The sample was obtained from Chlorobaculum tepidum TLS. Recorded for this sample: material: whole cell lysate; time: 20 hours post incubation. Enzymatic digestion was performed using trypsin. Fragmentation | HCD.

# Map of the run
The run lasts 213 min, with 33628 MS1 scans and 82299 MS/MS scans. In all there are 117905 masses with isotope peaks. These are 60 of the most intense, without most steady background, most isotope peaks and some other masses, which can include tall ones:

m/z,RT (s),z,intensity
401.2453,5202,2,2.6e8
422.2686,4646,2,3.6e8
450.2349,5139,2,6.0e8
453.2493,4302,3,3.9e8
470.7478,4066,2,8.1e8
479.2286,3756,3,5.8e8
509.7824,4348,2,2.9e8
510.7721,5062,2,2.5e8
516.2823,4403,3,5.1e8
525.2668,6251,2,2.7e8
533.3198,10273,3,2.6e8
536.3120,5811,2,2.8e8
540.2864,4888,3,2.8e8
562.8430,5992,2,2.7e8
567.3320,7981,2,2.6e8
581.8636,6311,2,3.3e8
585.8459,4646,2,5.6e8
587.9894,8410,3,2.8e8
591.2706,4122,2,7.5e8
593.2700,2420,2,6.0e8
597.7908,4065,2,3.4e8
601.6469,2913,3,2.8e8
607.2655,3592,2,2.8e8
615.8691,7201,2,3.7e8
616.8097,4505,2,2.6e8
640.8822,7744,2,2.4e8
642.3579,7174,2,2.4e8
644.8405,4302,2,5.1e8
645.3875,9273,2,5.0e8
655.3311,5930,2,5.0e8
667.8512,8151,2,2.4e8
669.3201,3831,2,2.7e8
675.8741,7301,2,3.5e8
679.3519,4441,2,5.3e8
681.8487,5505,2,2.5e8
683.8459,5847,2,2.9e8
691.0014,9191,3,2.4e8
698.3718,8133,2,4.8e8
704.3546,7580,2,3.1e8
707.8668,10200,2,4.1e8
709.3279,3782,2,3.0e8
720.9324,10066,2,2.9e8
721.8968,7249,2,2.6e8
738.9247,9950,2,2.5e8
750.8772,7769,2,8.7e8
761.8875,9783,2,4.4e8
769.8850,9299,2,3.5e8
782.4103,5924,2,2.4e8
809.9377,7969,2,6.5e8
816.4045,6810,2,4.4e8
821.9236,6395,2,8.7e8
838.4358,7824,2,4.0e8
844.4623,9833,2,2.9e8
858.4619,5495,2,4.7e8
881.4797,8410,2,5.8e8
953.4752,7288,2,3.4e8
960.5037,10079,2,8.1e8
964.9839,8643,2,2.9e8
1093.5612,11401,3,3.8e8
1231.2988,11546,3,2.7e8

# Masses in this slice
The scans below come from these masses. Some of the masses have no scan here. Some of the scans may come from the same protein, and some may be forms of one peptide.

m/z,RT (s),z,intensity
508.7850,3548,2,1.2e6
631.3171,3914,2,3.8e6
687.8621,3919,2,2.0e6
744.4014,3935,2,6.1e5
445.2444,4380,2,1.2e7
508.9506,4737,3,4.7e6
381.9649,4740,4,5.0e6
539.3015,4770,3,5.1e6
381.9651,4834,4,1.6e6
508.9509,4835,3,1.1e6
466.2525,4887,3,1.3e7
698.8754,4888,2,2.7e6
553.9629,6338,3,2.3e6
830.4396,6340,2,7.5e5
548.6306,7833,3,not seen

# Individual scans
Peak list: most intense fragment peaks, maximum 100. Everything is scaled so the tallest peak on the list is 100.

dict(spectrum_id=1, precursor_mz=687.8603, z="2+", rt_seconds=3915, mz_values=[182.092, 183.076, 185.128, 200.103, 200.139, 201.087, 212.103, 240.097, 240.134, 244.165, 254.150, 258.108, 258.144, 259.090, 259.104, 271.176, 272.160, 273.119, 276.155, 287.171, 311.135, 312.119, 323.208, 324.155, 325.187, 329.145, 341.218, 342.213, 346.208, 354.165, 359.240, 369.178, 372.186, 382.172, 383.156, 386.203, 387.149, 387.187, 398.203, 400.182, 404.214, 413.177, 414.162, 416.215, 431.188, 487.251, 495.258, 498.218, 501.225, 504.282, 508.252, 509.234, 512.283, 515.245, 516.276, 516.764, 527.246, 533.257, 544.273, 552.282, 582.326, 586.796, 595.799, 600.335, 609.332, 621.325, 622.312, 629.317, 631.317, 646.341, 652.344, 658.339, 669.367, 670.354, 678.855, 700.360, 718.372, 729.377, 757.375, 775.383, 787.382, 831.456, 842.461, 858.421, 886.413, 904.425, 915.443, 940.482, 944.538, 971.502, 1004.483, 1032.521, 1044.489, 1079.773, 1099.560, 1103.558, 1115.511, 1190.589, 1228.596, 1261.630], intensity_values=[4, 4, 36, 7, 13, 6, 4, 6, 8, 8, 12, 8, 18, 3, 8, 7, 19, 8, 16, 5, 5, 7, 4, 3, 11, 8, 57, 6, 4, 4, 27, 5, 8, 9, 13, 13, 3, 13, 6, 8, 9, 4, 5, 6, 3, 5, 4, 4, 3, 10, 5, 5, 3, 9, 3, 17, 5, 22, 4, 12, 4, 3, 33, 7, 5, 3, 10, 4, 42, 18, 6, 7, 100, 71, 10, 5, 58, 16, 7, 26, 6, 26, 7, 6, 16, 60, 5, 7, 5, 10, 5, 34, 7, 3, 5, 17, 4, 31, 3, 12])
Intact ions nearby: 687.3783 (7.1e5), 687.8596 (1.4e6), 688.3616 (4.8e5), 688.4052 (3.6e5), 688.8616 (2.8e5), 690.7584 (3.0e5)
Best match: IASAKEEIEQEK
Match probability: 99%
Source protein: ATP synthase subunit b (atpF, Q8KGE9)
Assignments: 904.425 (y7), 631.317 (y11++), 185.128 (b2), 1032.521 (y8), 595.799 (y10++), 1190.589 (y10), 775.383 (y6), 533.257 (y4), 272.160 (b3), 646.341 (y5), 258.144 (y2-H2O), 1103.558 (y9), 516.764 (y8++), 729.377 (b7), 886.413 (y7-H2O), 276.155 (y2), 387.187 (y3-NH3), 386.203 (y3-H2O), 200.139 (int(AK)), 254.150 (b3-H2O), 1261.630 (y11), 552.282 (y9++), 325.187 (b4-H2O), 678.855 (parent-H2O++), 971.502 (b9), 622.312 (y11-H2O++), 404.214 (y3), 515.245 (y4-H2O), 244.165 (a3), 258.108 (int(EQ)), 757.375 (y6-H2O), 600.335 (b6), 842.461 (b8), 416.215 (int(SAKE)), 240.097 (int(EQ-H2O)), 287.171 (int(SAK)), 1099.560 (b10), 508.252 (y8-NH3++), 629.317 (y5-NH3), 582.326 (b6-H2O), 586.796 (y10-H2O++), 387.149 (int(EQE)), 259.090 (int(EE)), 1228.596 (b11)

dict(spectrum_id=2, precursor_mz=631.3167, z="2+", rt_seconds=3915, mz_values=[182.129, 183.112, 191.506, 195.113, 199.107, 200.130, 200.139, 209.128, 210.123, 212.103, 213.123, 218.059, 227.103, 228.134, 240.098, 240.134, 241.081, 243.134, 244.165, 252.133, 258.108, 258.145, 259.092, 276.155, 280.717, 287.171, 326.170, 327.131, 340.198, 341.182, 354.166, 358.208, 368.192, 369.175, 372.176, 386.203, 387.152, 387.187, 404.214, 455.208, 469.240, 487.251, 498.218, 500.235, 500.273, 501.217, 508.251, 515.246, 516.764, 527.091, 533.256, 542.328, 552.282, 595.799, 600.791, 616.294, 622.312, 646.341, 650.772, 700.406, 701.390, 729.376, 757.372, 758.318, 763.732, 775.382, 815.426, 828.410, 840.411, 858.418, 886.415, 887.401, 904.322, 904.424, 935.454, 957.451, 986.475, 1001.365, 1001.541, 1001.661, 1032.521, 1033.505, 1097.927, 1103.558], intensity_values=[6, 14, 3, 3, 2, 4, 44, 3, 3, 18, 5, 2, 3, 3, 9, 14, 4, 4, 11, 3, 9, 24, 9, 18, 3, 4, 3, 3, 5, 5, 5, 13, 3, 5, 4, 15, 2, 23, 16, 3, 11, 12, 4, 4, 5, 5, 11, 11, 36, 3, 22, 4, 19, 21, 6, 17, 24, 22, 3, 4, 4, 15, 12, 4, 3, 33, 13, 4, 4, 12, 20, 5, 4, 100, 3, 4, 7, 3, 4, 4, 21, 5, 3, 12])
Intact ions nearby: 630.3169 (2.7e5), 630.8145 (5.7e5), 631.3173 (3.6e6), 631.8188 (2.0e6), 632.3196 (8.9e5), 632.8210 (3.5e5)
Compared with scan 1, the neutral mass is about 113.09 Da lighter. Recurring here: scan 1's y5, y6, y7, y8, y8++, y9, y9++ and y10++. Moved by the same mass: that scan's b6 to 487.251 (b5 here), b7 to 616.294 (b6 here), b8 to 729.376 (b7 here), b9 to 858.418 (b8 here), b10 to 986.475 (b9 here).
Best match: ASAKEEIEQEK
Match probability: 99%
Source protein: ATP synthase subunit b (atpF, Q8KGE9)
Assignments: 904.424 (y7), 200.139 (int(AK)), 516.764 (y8++), 775.382 (y6), 258.145 (y2-H2O), 622.312 (parent-H2O++), 387.187 (y3-NH3), 533.256 (y4), 646.341 (y5), 1032.521 (y8), 595.799 (y10++), 886.415 (y7-H2O), 552.282 (y9++), 212.103 (b3-H2O), 276.155 (y2), 616.294 (b6), 404.214 (y3), 729.376 (b7), 386.203 (y3-H2O), 358.208 (b4), 1103.558 (y9), 858.418 (b8), 487.251 (b5), 757.372 (y6-H2O), 469.240 (b5-H2O), 508.251 (y8-NH3++), 515.246 (y4-H2O), 258.108 (int(EQ)), 259.092 (int(EE)), 240.098 (int(EQ-H2O)), 986.475 (b9), 501.217 (int(EEIE)), 887.401 (y7-NH3), 341.182 (b4-NH3), 340.198 (b4-H2O), 354.166 (int(EEI-H2O)), 500.273 (int(KEEI)), 372.176 (int(EEI)), 840.411 (b8-H2O), 243.134 (int(EI)), 500.235 (int(EIEQ)), 241.081 (int(EE-H2O)), 287.171 (int(SAK)), 387.152 (int(EQE))

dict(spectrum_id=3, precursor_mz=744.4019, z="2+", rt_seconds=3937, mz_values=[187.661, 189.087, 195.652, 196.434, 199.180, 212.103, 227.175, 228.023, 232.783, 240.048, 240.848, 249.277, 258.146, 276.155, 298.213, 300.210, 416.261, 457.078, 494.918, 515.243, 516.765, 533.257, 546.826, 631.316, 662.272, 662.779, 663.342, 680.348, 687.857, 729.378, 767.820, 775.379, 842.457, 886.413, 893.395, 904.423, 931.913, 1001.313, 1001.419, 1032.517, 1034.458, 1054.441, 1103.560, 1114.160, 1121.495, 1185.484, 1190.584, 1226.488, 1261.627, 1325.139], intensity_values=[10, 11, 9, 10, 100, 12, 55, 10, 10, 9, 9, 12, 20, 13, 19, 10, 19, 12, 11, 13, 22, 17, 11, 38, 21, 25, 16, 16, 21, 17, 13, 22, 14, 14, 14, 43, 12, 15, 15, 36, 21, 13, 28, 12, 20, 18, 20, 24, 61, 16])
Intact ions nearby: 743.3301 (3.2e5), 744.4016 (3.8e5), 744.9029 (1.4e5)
Against scan 1, this peptide measures about 113.08 Da heavier. The peaks in common include that scan's y6, y7, y8, y8++, y9, y10, y11 and y11++. Shifted by that mass: that scan's b2 to 298.213 (b3 here), b7 to 842.457 (b8 here).
Best match: IIASAKEEIEQEK
Match probability: 99%
Source protein: ATP synthase subunit b (atpF, Q8KGE9)
Assignments: 199.180 (a2), 1261.627 (y11), 227.175 (b2), 904.423 (y7), 631.316 (y11++), 1032.517 (y8), 1103.560 (y9), 516.765 (y8++), 775.379 (y6), 687.857 (y12++), 258.146 (y2-H2O), 1190.584 (y10), 298.213 (b3), 533.257 (y4), 842.457 (b8), 886.413 (y7-H2O), 515.243 (y4-H2O), 276.155 (y2)

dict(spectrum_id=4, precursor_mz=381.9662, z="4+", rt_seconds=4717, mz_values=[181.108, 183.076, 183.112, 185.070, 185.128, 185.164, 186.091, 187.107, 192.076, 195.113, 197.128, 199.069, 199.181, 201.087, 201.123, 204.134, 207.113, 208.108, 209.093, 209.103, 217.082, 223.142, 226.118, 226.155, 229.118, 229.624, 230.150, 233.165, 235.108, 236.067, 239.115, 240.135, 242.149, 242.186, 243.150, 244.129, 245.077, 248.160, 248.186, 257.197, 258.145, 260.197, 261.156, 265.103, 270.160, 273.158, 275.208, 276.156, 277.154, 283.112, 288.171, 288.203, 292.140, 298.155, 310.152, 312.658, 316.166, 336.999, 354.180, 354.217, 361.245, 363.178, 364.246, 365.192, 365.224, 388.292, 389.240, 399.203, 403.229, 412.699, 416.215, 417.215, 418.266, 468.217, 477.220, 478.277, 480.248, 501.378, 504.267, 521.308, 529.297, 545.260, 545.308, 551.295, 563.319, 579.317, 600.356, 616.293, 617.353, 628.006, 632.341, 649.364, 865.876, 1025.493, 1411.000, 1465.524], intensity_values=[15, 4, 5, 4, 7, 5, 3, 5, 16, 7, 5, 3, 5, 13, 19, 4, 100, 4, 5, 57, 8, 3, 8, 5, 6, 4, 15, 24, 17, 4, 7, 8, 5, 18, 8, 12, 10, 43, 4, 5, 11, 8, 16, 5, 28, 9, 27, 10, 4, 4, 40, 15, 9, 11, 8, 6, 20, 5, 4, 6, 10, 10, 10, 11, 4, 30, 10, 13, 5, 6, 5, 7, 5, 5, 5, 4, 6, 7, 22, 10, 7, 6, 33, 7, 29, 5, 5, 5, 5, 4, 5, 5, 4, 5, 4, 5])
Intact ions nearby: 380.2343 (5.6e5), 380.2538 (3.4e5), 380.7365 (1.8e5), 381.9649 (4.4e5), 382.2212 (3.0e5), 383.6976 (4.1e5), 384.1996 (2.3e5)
Best match: AHTAKDEAEAILKK
Match probability: 99%
Source protein: ATP synthase subunit b (atpF, Q8KGE9)
Assignments: 209.103 (b2), 388.292 (y3), 275.208 (y2), 181.108 (a2), 363.178 (b4-H2O), 292.140 (b3-H2O), 310.152 (b3), 501.378 (y4), 412.699 (b8++), 312.658 (b6++), 468.217 (b9-H2O++), 477.220 (b9++), 257.197 (y2-H2O)

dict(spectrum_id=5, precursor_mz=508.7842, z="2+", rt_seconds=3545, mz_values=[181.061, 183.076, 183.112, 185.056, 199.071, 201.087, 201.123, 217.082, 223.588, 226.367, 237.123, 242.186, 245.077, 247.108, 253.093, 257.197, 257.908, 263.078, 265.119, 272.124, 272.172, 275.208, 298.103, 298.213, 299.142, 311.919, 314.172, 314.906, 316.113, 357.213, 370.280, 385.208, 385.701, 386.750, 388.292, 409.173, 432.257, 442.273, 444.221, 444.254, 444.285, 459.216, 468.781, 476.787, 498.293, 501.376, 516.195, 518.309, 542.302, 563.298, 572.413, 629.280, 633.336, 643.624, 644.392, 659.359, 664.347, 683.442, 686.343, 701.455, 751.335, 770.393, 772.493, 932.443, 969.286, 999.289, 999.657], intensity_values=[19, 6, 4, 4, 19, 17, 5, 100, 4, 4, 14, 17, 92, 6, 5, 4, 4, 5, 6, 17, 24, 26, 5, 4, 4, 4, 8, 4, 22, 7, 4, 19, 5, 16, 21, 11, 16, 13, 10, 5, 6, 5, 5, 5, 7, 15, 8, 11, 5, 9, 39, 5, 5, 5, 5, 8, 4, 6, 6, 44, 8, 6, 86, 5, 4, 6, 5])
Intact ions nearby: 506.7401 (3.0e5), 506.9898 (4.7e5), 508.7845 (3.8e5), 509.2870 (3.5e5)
Against scan 4, the neutral mass is about 508.28 Da lighter. Recurring here: scan 4's y2, y3 and y4.
Best match: DEAEAILKK
Match probability: 99%
Source protein: ATP synthase subunit b (atpF, Q8KGE9)
Assignments: 217.082 (a2), 245.077 (b2), 772.493 (y7), 701.455 (y6), 572.413 (y5), 275.208 (y2), 316.113 (b3), 388.292 (y3), 385.208 (int(AEAI)), 242.186 (int(LK)), 201.087 (int(EA)), 272.124 (int(AEA)), 386.750 (y7++), 501.376 (y4), 516.195 (b5), 314.172 (int(EAI)), 683.442 (y6-H2O), 183.076 (int(EA-H2O)), 629.280 (b6), 298.103 (b3-H2O), 370.280 (y3-H2O), 298.213 (int(AIL)), 257.197 (y2-H2O)

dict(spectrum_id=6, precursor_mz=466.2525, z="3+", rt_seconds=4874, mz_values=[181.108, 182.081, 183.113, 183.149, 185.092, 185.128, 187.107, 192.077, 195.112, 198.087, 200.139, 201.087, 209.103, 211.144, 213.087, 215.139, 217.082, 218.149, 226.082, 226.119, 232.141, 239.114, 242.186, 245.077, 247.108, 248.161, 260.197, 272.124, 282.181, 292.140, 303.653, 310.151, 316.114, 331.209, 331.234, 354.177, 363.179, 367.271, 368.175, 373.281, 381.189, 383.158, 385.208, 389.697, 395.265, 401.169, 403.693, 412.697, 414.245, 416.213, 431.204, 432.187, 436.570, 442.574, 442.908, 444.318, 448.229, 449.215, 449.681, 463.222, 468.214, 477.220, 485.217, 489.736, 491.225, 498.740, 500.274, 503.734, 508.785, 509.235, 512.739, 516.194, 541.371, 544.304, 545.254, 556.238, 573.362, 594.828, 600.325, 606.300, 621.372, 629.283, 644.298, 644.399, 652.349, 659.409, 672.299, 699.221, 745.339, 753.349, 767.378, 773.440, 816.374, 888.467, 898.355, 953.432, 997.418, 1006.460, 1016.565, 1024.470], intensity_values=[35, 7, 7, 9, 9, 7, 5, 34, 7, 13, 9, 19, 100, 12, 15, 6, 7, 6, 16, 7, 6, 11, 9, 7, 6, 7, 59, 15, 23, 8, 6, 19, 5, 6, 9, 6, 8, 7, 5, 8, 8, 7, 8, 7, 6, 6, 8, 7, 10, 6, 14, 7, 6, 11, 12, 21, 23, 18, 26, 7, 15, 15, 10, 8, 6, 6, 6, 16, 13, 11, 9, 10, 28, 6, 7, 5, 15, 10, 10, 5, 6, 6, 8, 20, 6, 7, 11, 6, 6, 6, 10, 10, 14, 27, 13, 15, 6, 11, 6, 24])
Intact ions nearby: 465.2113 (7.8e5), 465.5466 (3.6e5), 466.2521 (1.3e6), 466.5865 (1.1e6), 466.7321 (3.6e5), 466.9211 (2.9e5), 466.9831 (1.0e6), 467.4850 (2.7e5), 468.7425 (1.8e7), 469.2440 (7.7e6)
Against scan 4, the neutral mass is about 128.10 Da lighter. Recurring here: scan 4's b2, b3, b8++ and b9++. Moved by the same mass: scan 4's y3 to 260.197 (y2 here), y4 to 373.281 (y3 here).
Best match: AHTAKDEAEAILK
Match probability: 99%
Source protein: ATP synthase subunit b (atpF, Q8KGE9)
Assignments: 209.103 (b2), 260.197 (y2), 181.108 (a2), 888.467 (y8), 1024.470 (b10), 444.318 (y4), 644.399 (y6), 201.087 (int(EA)), 310.151 (b3), 503.734 (b10-H2O++), 477.220 (b9++), 573.362 (y5), 272.124 (int(AEA)), 468.214 (b9-H2O++), 953.432 (b9), 508.785 (y9++), 442.908 (y12+++ isotope), 239.114 (int(HT)), 1006.460 (b10-H2O), 442.574 (y12+++), 773.440 (y7), 594.828 (y11++), 512.739 (b10++), 200.139 (int(AK)), 242.186 (y2-H2O), 363.179 (b4-H2O), 292.140 (b3-H2O), 373.281 (y3), 385.208 (int(AEAI)), 381.189 (b4), 403.693 (b8-H2O++), 412.697 (b8++), 217.082 (int(DE-CO)), 245.077 (int(DE)), 185.128 (int(AI)), 544.304 (y10++), 416.213 (int(TAKD)), 1016.565 (y9), 401.169 (int(EAEA)), 753.349 (b7), 500.274 (y9-NH3++), 303.653 (b6-H2O++), 606.300 (b6-H2O), 368.175 (b7-H2O++), 316.114 (int(DEA))

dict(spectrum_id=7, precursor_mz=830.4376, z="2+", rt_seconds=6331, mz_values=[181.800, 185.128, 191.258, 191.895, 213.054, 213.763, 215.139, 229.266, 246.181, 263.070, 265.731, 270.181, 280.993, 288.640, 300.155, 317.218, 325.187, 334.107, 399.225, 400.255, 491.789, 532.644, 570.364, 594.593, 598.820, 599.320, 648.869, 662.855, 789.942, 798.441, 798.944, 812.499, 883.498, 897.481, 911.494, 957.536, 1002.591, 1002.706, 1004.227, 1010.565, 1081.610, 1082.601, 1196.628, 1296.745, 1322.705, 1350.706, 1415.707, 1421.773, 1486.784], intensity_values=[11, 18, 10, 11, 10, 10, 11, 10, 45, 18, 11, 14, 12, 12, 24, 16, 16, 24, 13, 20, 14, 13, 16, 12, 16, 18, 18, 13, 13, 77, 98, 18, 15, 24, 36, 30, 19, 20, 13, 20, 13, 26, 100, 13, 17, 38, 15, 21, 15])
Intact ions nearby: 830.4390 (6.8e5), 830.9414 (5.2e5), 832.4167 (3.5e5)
Best match: ALDVLRNEVADM(+15.99)AVK
Match probability: 99%
Source protein: ATP synthase subunit b (atpF, Q8KGE9)
Assignments: 1196.628 (b11), 798.944 (parent-CH4SO++ isotope), 798.441 (parent-CH4SO++), 246.181 (y2), 1350.706 (b13-CH4SO), 911.494 (b8), 334.107 (int(ADM(+15.99))), 300.155 (b3), 1010.565 (b9), 400.255 (y4-CH4SO), 185.128 (b2), 599.320 (b11++ isotope), 317.218 (y3), 598.820 (b11++), 883.498 (a8), 399.225 (b4), 1081.610 (b10)

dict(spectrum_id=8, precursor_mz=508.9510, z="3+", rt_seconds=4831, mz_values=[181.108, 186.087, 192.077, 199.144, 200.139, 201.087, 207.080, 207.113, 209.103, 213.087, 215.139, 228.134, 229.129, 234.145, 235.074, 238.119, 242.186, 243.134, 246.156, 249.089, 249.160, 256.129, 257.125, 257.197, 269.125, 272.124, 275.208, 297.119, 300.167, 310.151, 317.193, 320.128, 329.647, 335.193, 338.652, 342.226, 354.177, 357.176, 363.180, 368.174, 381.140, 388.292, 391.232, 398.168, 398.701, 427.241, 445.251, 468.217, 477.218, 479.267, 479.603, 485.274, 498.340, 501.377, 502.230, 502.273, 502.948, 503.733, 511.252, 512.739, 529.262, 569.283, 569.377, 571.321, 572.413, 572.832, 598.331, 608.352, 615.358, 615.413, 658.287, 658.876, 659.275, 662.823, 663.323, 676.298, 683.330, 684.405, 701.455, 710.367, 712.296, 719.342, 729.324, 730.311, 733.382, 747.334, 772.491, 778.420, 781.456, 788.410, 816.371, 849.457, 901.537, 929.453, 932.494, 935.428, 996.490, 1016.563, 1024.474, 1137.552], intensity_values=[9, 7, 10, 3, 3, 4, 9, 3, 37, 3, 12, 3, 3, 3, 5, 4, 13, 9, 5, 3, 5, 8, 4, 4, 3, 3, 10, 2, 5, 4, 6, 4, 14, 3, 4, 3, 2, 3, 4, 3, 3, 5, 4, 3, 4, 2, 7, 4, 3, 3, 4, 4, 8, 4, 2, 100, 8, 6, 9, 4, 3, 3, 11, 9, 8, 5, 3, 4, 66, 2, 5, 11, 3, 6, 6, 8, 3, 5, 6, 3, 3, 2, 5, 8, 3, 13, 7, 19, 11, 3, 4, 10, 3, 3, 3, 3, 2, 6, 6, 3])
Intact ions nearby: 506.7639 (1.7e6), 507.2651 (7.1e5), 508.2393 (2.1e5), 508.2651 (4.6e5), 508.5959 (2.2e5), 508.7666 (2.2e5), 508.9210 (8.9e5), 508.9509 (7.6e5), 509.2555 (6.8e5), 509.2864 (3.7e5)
Same neutral mass as scan 4, at another charge, but 2 min later. Shared peaks include scan 4's b2, b3, b9++, y2, y3 and y4.
Best match: AHTAKDEAEAILKK
Match probability: 99%
Source protein: ATP synthase subunit b (atpF, Q8KGE9)
Assignments: 209.103 (b2), 658.876 (y12++), 275.208 (y2), 181.108 (a2), 502.948 (parent-H2O+++), 572.413 (y5), 772.491 (y7), 503.733 (b10-H2O++), 1016.563 (y9), 701.455 (y6), 1024.474 (b10), 388.292 (y3), 572.832 (y10++), 501.377 (y4), 512.739 (b10++), 310.151 (b3), 485.274 (y13+++), 468.217 (b9-H2O++), 257.197 (y2-H2O), 363.180 (b4-H2O), 608.352 (y11++), 342.226 (y6-H2O++), 901.537 (y8), 272.124 (int(AEA)), 368.174 (b7-H2O++), 477.218 (b9++), 1137.552 (b11), 935.428 (b9-H2O), 569.283 (b11++)

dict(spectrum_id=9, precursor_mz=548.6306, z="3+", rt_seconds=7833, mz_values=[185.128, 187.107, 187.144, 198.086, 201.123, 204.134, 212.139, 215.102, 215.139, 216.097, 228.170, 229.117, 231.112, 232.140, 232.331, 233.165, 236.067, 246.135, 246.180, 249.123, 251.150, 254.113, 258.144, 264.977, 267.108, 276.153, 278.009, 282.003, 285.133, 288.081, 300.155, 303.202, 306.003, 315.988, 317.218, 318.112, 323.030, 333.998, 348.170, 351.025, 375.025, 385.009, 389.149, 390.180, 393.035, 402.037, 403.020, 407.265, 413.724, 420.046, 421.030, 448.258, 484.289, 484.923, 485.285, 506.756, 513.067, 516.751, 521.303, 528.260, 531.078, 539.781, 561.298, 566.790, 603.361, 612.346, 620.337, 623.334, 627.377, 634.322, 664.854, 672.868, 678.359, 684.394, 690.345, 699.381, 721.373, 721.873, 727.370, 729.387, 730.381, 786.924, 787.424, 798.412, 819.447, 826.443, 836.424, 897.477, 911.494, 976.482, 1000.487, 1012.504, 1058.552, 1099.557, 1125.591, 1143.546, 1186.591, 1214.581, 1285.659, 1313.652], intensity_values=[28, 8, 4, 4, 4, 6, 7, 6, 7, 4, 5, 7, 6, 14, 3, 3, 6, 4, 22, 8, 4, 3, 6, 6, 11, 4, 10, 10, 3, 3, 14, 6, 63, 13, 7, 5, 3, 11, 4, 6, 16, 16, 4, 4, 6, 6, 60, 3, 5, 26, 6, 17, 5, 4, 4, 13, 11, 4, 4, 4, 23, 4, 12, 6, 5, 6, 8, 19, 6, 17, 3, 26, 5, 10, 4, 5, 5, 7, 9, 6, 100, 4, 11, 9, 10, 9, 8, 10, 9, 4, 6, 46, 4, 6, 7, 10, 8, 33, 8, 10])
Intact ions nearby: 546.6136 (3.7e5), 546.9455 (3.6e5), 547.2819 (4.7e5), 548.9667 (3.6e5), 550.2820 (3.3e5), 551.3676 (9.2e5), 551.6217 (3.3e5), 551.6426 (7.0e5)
Compared with scan 7, the neutral mass is about 15.99 Da lighter. Recurring here: that scan's b2, b3, b8, y2 and y3.
Best match: ALDVLRNEVADMAVK
Match probability: 99%
Source protein: ATP synthase subunit b (atpF, Q8KGE9)
Assignments: 730.381 (y13++), 185.128 (b2), 672.868 (y12++), 246.180 (y2), 623.334 (y11++), 448.258 (y4), 634.322 (y6), 300.155 (b3), 911.494 (b8), 317.218 (y3), 721.873 (y13-NH3++), 566.790 (y10++), 318.112 (int(ADM)), 484.289 (int(DVLR)), 228.170 (y2-H2O), 721.373 (y13-H2O++), 786.924 (y14++), 976.482 (y9), 389.149 (int(ADMA))

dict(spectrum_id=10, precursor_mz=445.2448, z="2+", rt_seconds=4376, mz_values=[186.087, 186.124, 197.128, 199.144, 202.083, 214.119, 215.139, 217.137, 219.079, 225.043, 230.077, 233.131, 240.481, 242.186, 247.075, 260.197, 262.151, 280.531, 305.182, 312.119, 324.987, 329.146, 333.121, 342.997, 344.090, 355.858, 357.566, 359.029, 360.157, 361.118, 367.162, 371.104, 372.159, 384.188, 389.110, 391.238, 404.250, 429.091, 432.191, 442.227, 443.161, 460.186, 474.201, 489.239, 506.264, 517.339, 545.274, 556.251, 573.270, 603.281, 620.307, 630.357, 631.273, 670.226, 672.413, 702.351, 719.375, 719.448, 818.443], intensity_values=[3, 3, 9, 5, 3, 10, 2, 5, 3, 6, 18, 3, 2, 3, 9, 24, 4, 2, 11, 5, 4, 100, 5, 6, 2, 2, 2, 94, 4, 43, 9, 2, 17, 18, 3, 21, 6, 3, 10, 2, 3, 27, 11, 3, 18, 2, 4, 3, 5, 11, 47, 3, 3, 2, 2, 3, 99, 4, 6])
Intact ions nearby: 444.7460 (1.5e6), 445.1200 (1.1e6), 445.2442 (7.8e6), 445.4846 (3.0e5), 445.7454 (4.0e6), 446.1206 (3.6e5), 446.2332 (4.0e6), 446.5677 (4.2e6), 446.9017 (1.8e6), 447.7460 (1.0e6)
Best match: AVVNDMIK
Match probability: 99%
Source protein: ATP synthase subunit b (atpF, Q8KGE9)
Assignments: 329.146 (int(VND)), 719.375 (y6), 620.307 (y5), 361.118 (int(NDM)), 460.186 (int(VNDM)), 260.197 (y2), 391.238 (y3), 506.264 (y4), 474.201 (int(NDMI)), 603.281 (y5-NH3), 818.443 (y7), 360.157 (int(DMI)), 702.351 (y6-NH3), 242.186 (a3), 489.239 (y4-NH3)

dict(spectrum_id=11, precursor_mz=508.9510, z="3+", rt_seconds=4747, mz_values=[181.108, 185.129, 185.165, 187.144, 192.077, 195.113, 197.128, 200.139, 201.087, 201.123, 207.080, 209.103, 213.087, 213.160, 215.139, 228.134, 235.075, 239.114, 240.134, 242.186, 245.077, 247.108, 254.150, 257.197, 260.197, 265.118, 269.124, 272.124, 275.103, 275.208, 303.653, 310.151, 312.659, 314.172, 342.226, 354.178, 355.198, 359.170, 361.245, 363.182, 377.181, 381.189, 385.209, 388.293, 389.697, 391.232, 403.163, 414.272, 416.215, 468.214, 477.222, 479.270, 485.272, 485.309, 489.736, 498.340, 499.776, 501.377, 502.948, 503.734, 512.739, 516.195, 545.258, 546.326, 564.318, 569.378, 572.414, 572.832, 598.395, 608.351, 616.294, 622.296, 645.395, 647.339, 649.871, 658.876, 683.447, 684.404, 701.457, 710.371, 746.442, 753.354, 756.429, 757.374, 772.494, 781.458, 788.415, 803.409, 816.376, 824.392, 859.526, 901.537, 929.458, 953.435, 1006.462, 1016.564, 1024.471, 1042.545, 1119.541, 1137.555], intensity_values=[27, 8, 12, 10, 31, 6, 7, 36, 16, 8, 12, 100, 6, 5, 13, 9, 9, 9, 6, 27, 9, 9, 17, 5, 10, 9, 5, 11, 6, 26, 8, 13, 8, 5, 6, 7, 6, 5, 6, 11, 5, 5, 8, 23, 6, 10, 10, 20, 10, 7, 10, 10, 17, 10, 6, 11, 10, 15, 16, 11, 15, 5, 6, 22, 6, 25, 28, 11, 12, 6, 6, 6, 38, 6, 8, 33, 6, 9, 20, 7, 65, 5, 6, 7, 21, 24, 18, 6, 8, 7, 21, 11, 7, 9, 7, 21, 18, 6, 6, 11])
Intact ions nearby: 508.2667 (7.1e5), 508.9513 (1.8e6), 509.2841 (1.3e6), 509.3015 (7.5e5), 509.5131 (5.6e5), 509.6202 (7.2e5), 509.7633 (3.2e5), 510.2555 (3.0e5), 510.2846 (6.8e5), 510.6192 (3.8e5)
Same precursor as scan 8. Shared peaks include that scan's y6, y7, y8, y9, y10++, y11++, y12++ and y13+++.
Best match: AHTAKDEAEAILKK
Match probability: 99%
Source protein: ATP synthase subunit b (atpF, Q8KGE9)
Assignments: 209.103 (b2), 200.139 (int(AK)), 658.876 (y12++), 572.414 (y5), 181.108 (a2), 242.186 (int(LK)), 275.208 (y2), 388.293 (y3), 772.494 (y7), 1016.564 (y9), 701.457 (y6), 1024.471 (b10), 485.272 (y13+++), 502.948 (parent-H2O+++), 201.087 (int(EA)), 501.377 (y4), 512.739 (b10++), 310.151 (b3), 363.182 (b4-H2O), 1137.555 (b11), 901.537 (y8), 572.832 (y10++), 503.734 (b10-H2O++), 272.124 (int(AEA)), 416.215 (int(TAKD)), 477.222 (b9++), 499.776 (y9-H2O++), 245.077 (int(DE)), 953.435 (b9), 239.114 (int(HT)), 185.129 (int(AI)), 385.209 (int(AEAI)), 312.659 (b6++), 303.653 (b6-H2O++), 649.871 (y12-H2O++), 1006.462 (b10-H2O), 824.392 (b8), 468.214 (b9-H2O++), 683.447 (y6-H2O), 608.351 (y11++), 1119.541 (b11-H2O), 342.226 (y6-H2O++), 564.318 (y10-NH3++), 753.354 (b7), 314.172 (int(EAI)), 257.197 (y2-H2O), 377.181 (b7++), 381.189 (b4)

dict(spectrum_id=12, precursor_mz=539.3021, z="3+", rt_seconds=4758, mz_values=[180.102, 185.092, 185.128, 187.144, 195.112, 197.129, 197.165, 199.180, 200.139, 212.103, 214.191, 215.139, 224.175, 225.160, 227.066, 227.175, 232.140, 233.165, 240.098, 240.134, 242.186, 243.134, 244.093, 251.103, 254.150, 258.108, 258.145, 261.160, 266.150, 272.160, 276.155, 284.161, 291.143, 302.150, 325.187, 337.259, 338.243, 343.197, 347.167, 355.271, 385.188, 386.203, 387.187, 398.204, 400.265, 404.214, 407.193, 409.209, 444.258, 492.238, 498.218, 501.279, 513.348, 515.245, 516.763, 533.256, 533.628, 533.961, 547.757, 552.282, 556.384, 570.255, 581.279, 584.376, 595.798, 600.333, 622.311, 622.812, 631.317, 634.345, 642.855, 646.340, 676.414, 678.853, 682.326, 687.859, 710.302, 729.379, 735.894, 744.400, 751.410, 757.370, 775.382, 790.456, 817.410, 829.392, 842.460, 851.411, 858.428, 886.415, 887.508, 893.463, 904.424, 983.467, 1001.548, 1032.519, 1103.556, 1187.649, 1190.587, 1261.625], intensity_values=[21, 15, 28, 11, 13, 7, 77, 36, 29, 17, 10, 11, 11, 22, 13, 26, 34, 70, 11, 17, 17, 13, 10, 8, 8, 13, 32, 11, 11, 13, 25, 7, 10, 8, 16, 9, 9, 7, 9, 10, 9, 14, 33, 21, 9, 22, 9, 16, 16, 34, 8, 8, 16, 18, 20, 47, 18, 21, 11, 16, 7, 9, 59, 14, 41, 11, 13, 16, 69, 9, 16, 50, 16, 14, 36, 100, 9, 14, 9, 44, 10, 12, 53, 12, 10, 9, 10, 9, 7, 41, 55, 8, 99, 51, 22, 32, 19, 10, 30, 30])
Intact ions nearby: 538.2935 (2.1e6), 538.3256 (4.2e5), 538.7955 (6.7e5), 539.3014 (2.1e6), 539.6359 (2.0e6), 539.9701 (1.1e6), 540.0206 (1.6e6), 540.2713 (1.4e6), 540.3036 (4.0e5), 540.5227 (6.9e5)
Against scan 3, the neutral mass is about 128.10 Da heavier. The peaks in common include scan 3's y7, y8, y8++, y9, y10, y11, y11++ and y12++. Shifted by that mass: that scan's b2 to 355.271 (b3 here).
Best match: KIIASAKEEIEQEK
Match probability: 99%
Source protein: ATP synthase subunit b (atpF, Q8KGE9)
Assignments: 687.859 (y12++), 904.424 (y7), 631.317 (y11++), 775.382 (y6), 646.340 (y5), 533.256 (y4), 744.400 (y13++), 886.415 (y7-H2O), 595.798 (y10++), 199.180 (int(II-CO)), 387.187 (y3-NH3), 1032.519 (y8), 258.145 (y2-H2O), 1261.625 (y11), 1190.587 (y10), 200.139 (int(AK)), 185.128 (int(IA)), 227.175 (int(II)), 276.155 (y2), 225.160 (b2-NH3), 404.214 (y3), 533.961 (parent-NH3+++ isotope), 516.763 (y8++), 1103.556 (y9), 515.245 (y4-H2O), 533.628 (parent-NH3+++), 242.186 (b2), 552.282 (y9++), 622.812 (y11-H2O++ isotope), 678.853 (y12-H2O++), 386.203 (y3-H2O), 584.376 (b6), 622.311 (y11-H2O++), 272.160 (int(IAS)), 243.134 (int(EI)), 258.108 (int(EQ)), 757.370 (y6-H2O), 240.098 (int(EQ-H2O)), 224.175 (b2-H2O), 215.139 (int(EI-CO)), 214.191 (a2), 355.271 (b3), 735.894 (y13-NH3++), 337.259 (b3-H2O), 338.243 (b3-NH3), 254.150 (int(IAS-H2O)), 343.197 (int(IASA)), 556.384 (a6)
Probable second peptide in the scan: YKDYSTDPSVNPNYIRPK [z=4] - 400.265 (y3), 407.193 (b3), 513.348 (y4), 570.255 (b4), 676.414 (y5), 790.456 (y6), 887.508 (y7), 1001.548 (y8), 1187.649 (y10)

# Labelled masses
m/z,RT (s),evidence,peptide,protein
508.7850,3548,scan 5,DEAEAILKK,atpF
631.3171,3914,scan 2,ASAKEEIEQEK,atpF
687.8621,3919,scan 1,IASAKEEIEQEK,atpF
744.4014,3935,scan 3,IIASAKEEIEQEK,atpF
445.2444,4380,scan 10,AVVNDMIK,atpF
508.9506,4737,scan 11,AHTAKDEAEAILKK,atpF
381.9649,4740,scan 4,AHTAKDEAEAILKK,atpF
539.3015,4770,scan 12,KIIASAKEEIEQEK,atpF
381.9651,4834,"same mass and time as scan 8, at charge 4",AHTAKDEAEAILKK,atpF
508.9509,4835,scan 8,AHTAKDEAEAILKK,atpF
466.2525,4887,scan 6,AHTAKDEAEAILK,atpF
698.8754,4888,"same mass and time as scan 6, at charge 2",AHTAKDEAEAILK,atpF
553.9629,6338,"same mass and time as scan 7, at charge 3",ALDVLRNEVADM(+15.99)AVK,atpF
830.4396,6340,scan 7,ALDVLRNEVADM(+15.99)AVK,atpF
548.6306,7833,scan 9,ALDVLRNEVADMAVK,atpF

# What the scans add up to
- Scans 1, 2, 3, 4, 5, 6, 7, 8, 9, 10, 11 and 12: 9 peptides of ATP synthase subunit b (atpF, Q8KGE9). These scans cover residues 61-74, 114-127, 130-144 and 161-168 of its 175 residues.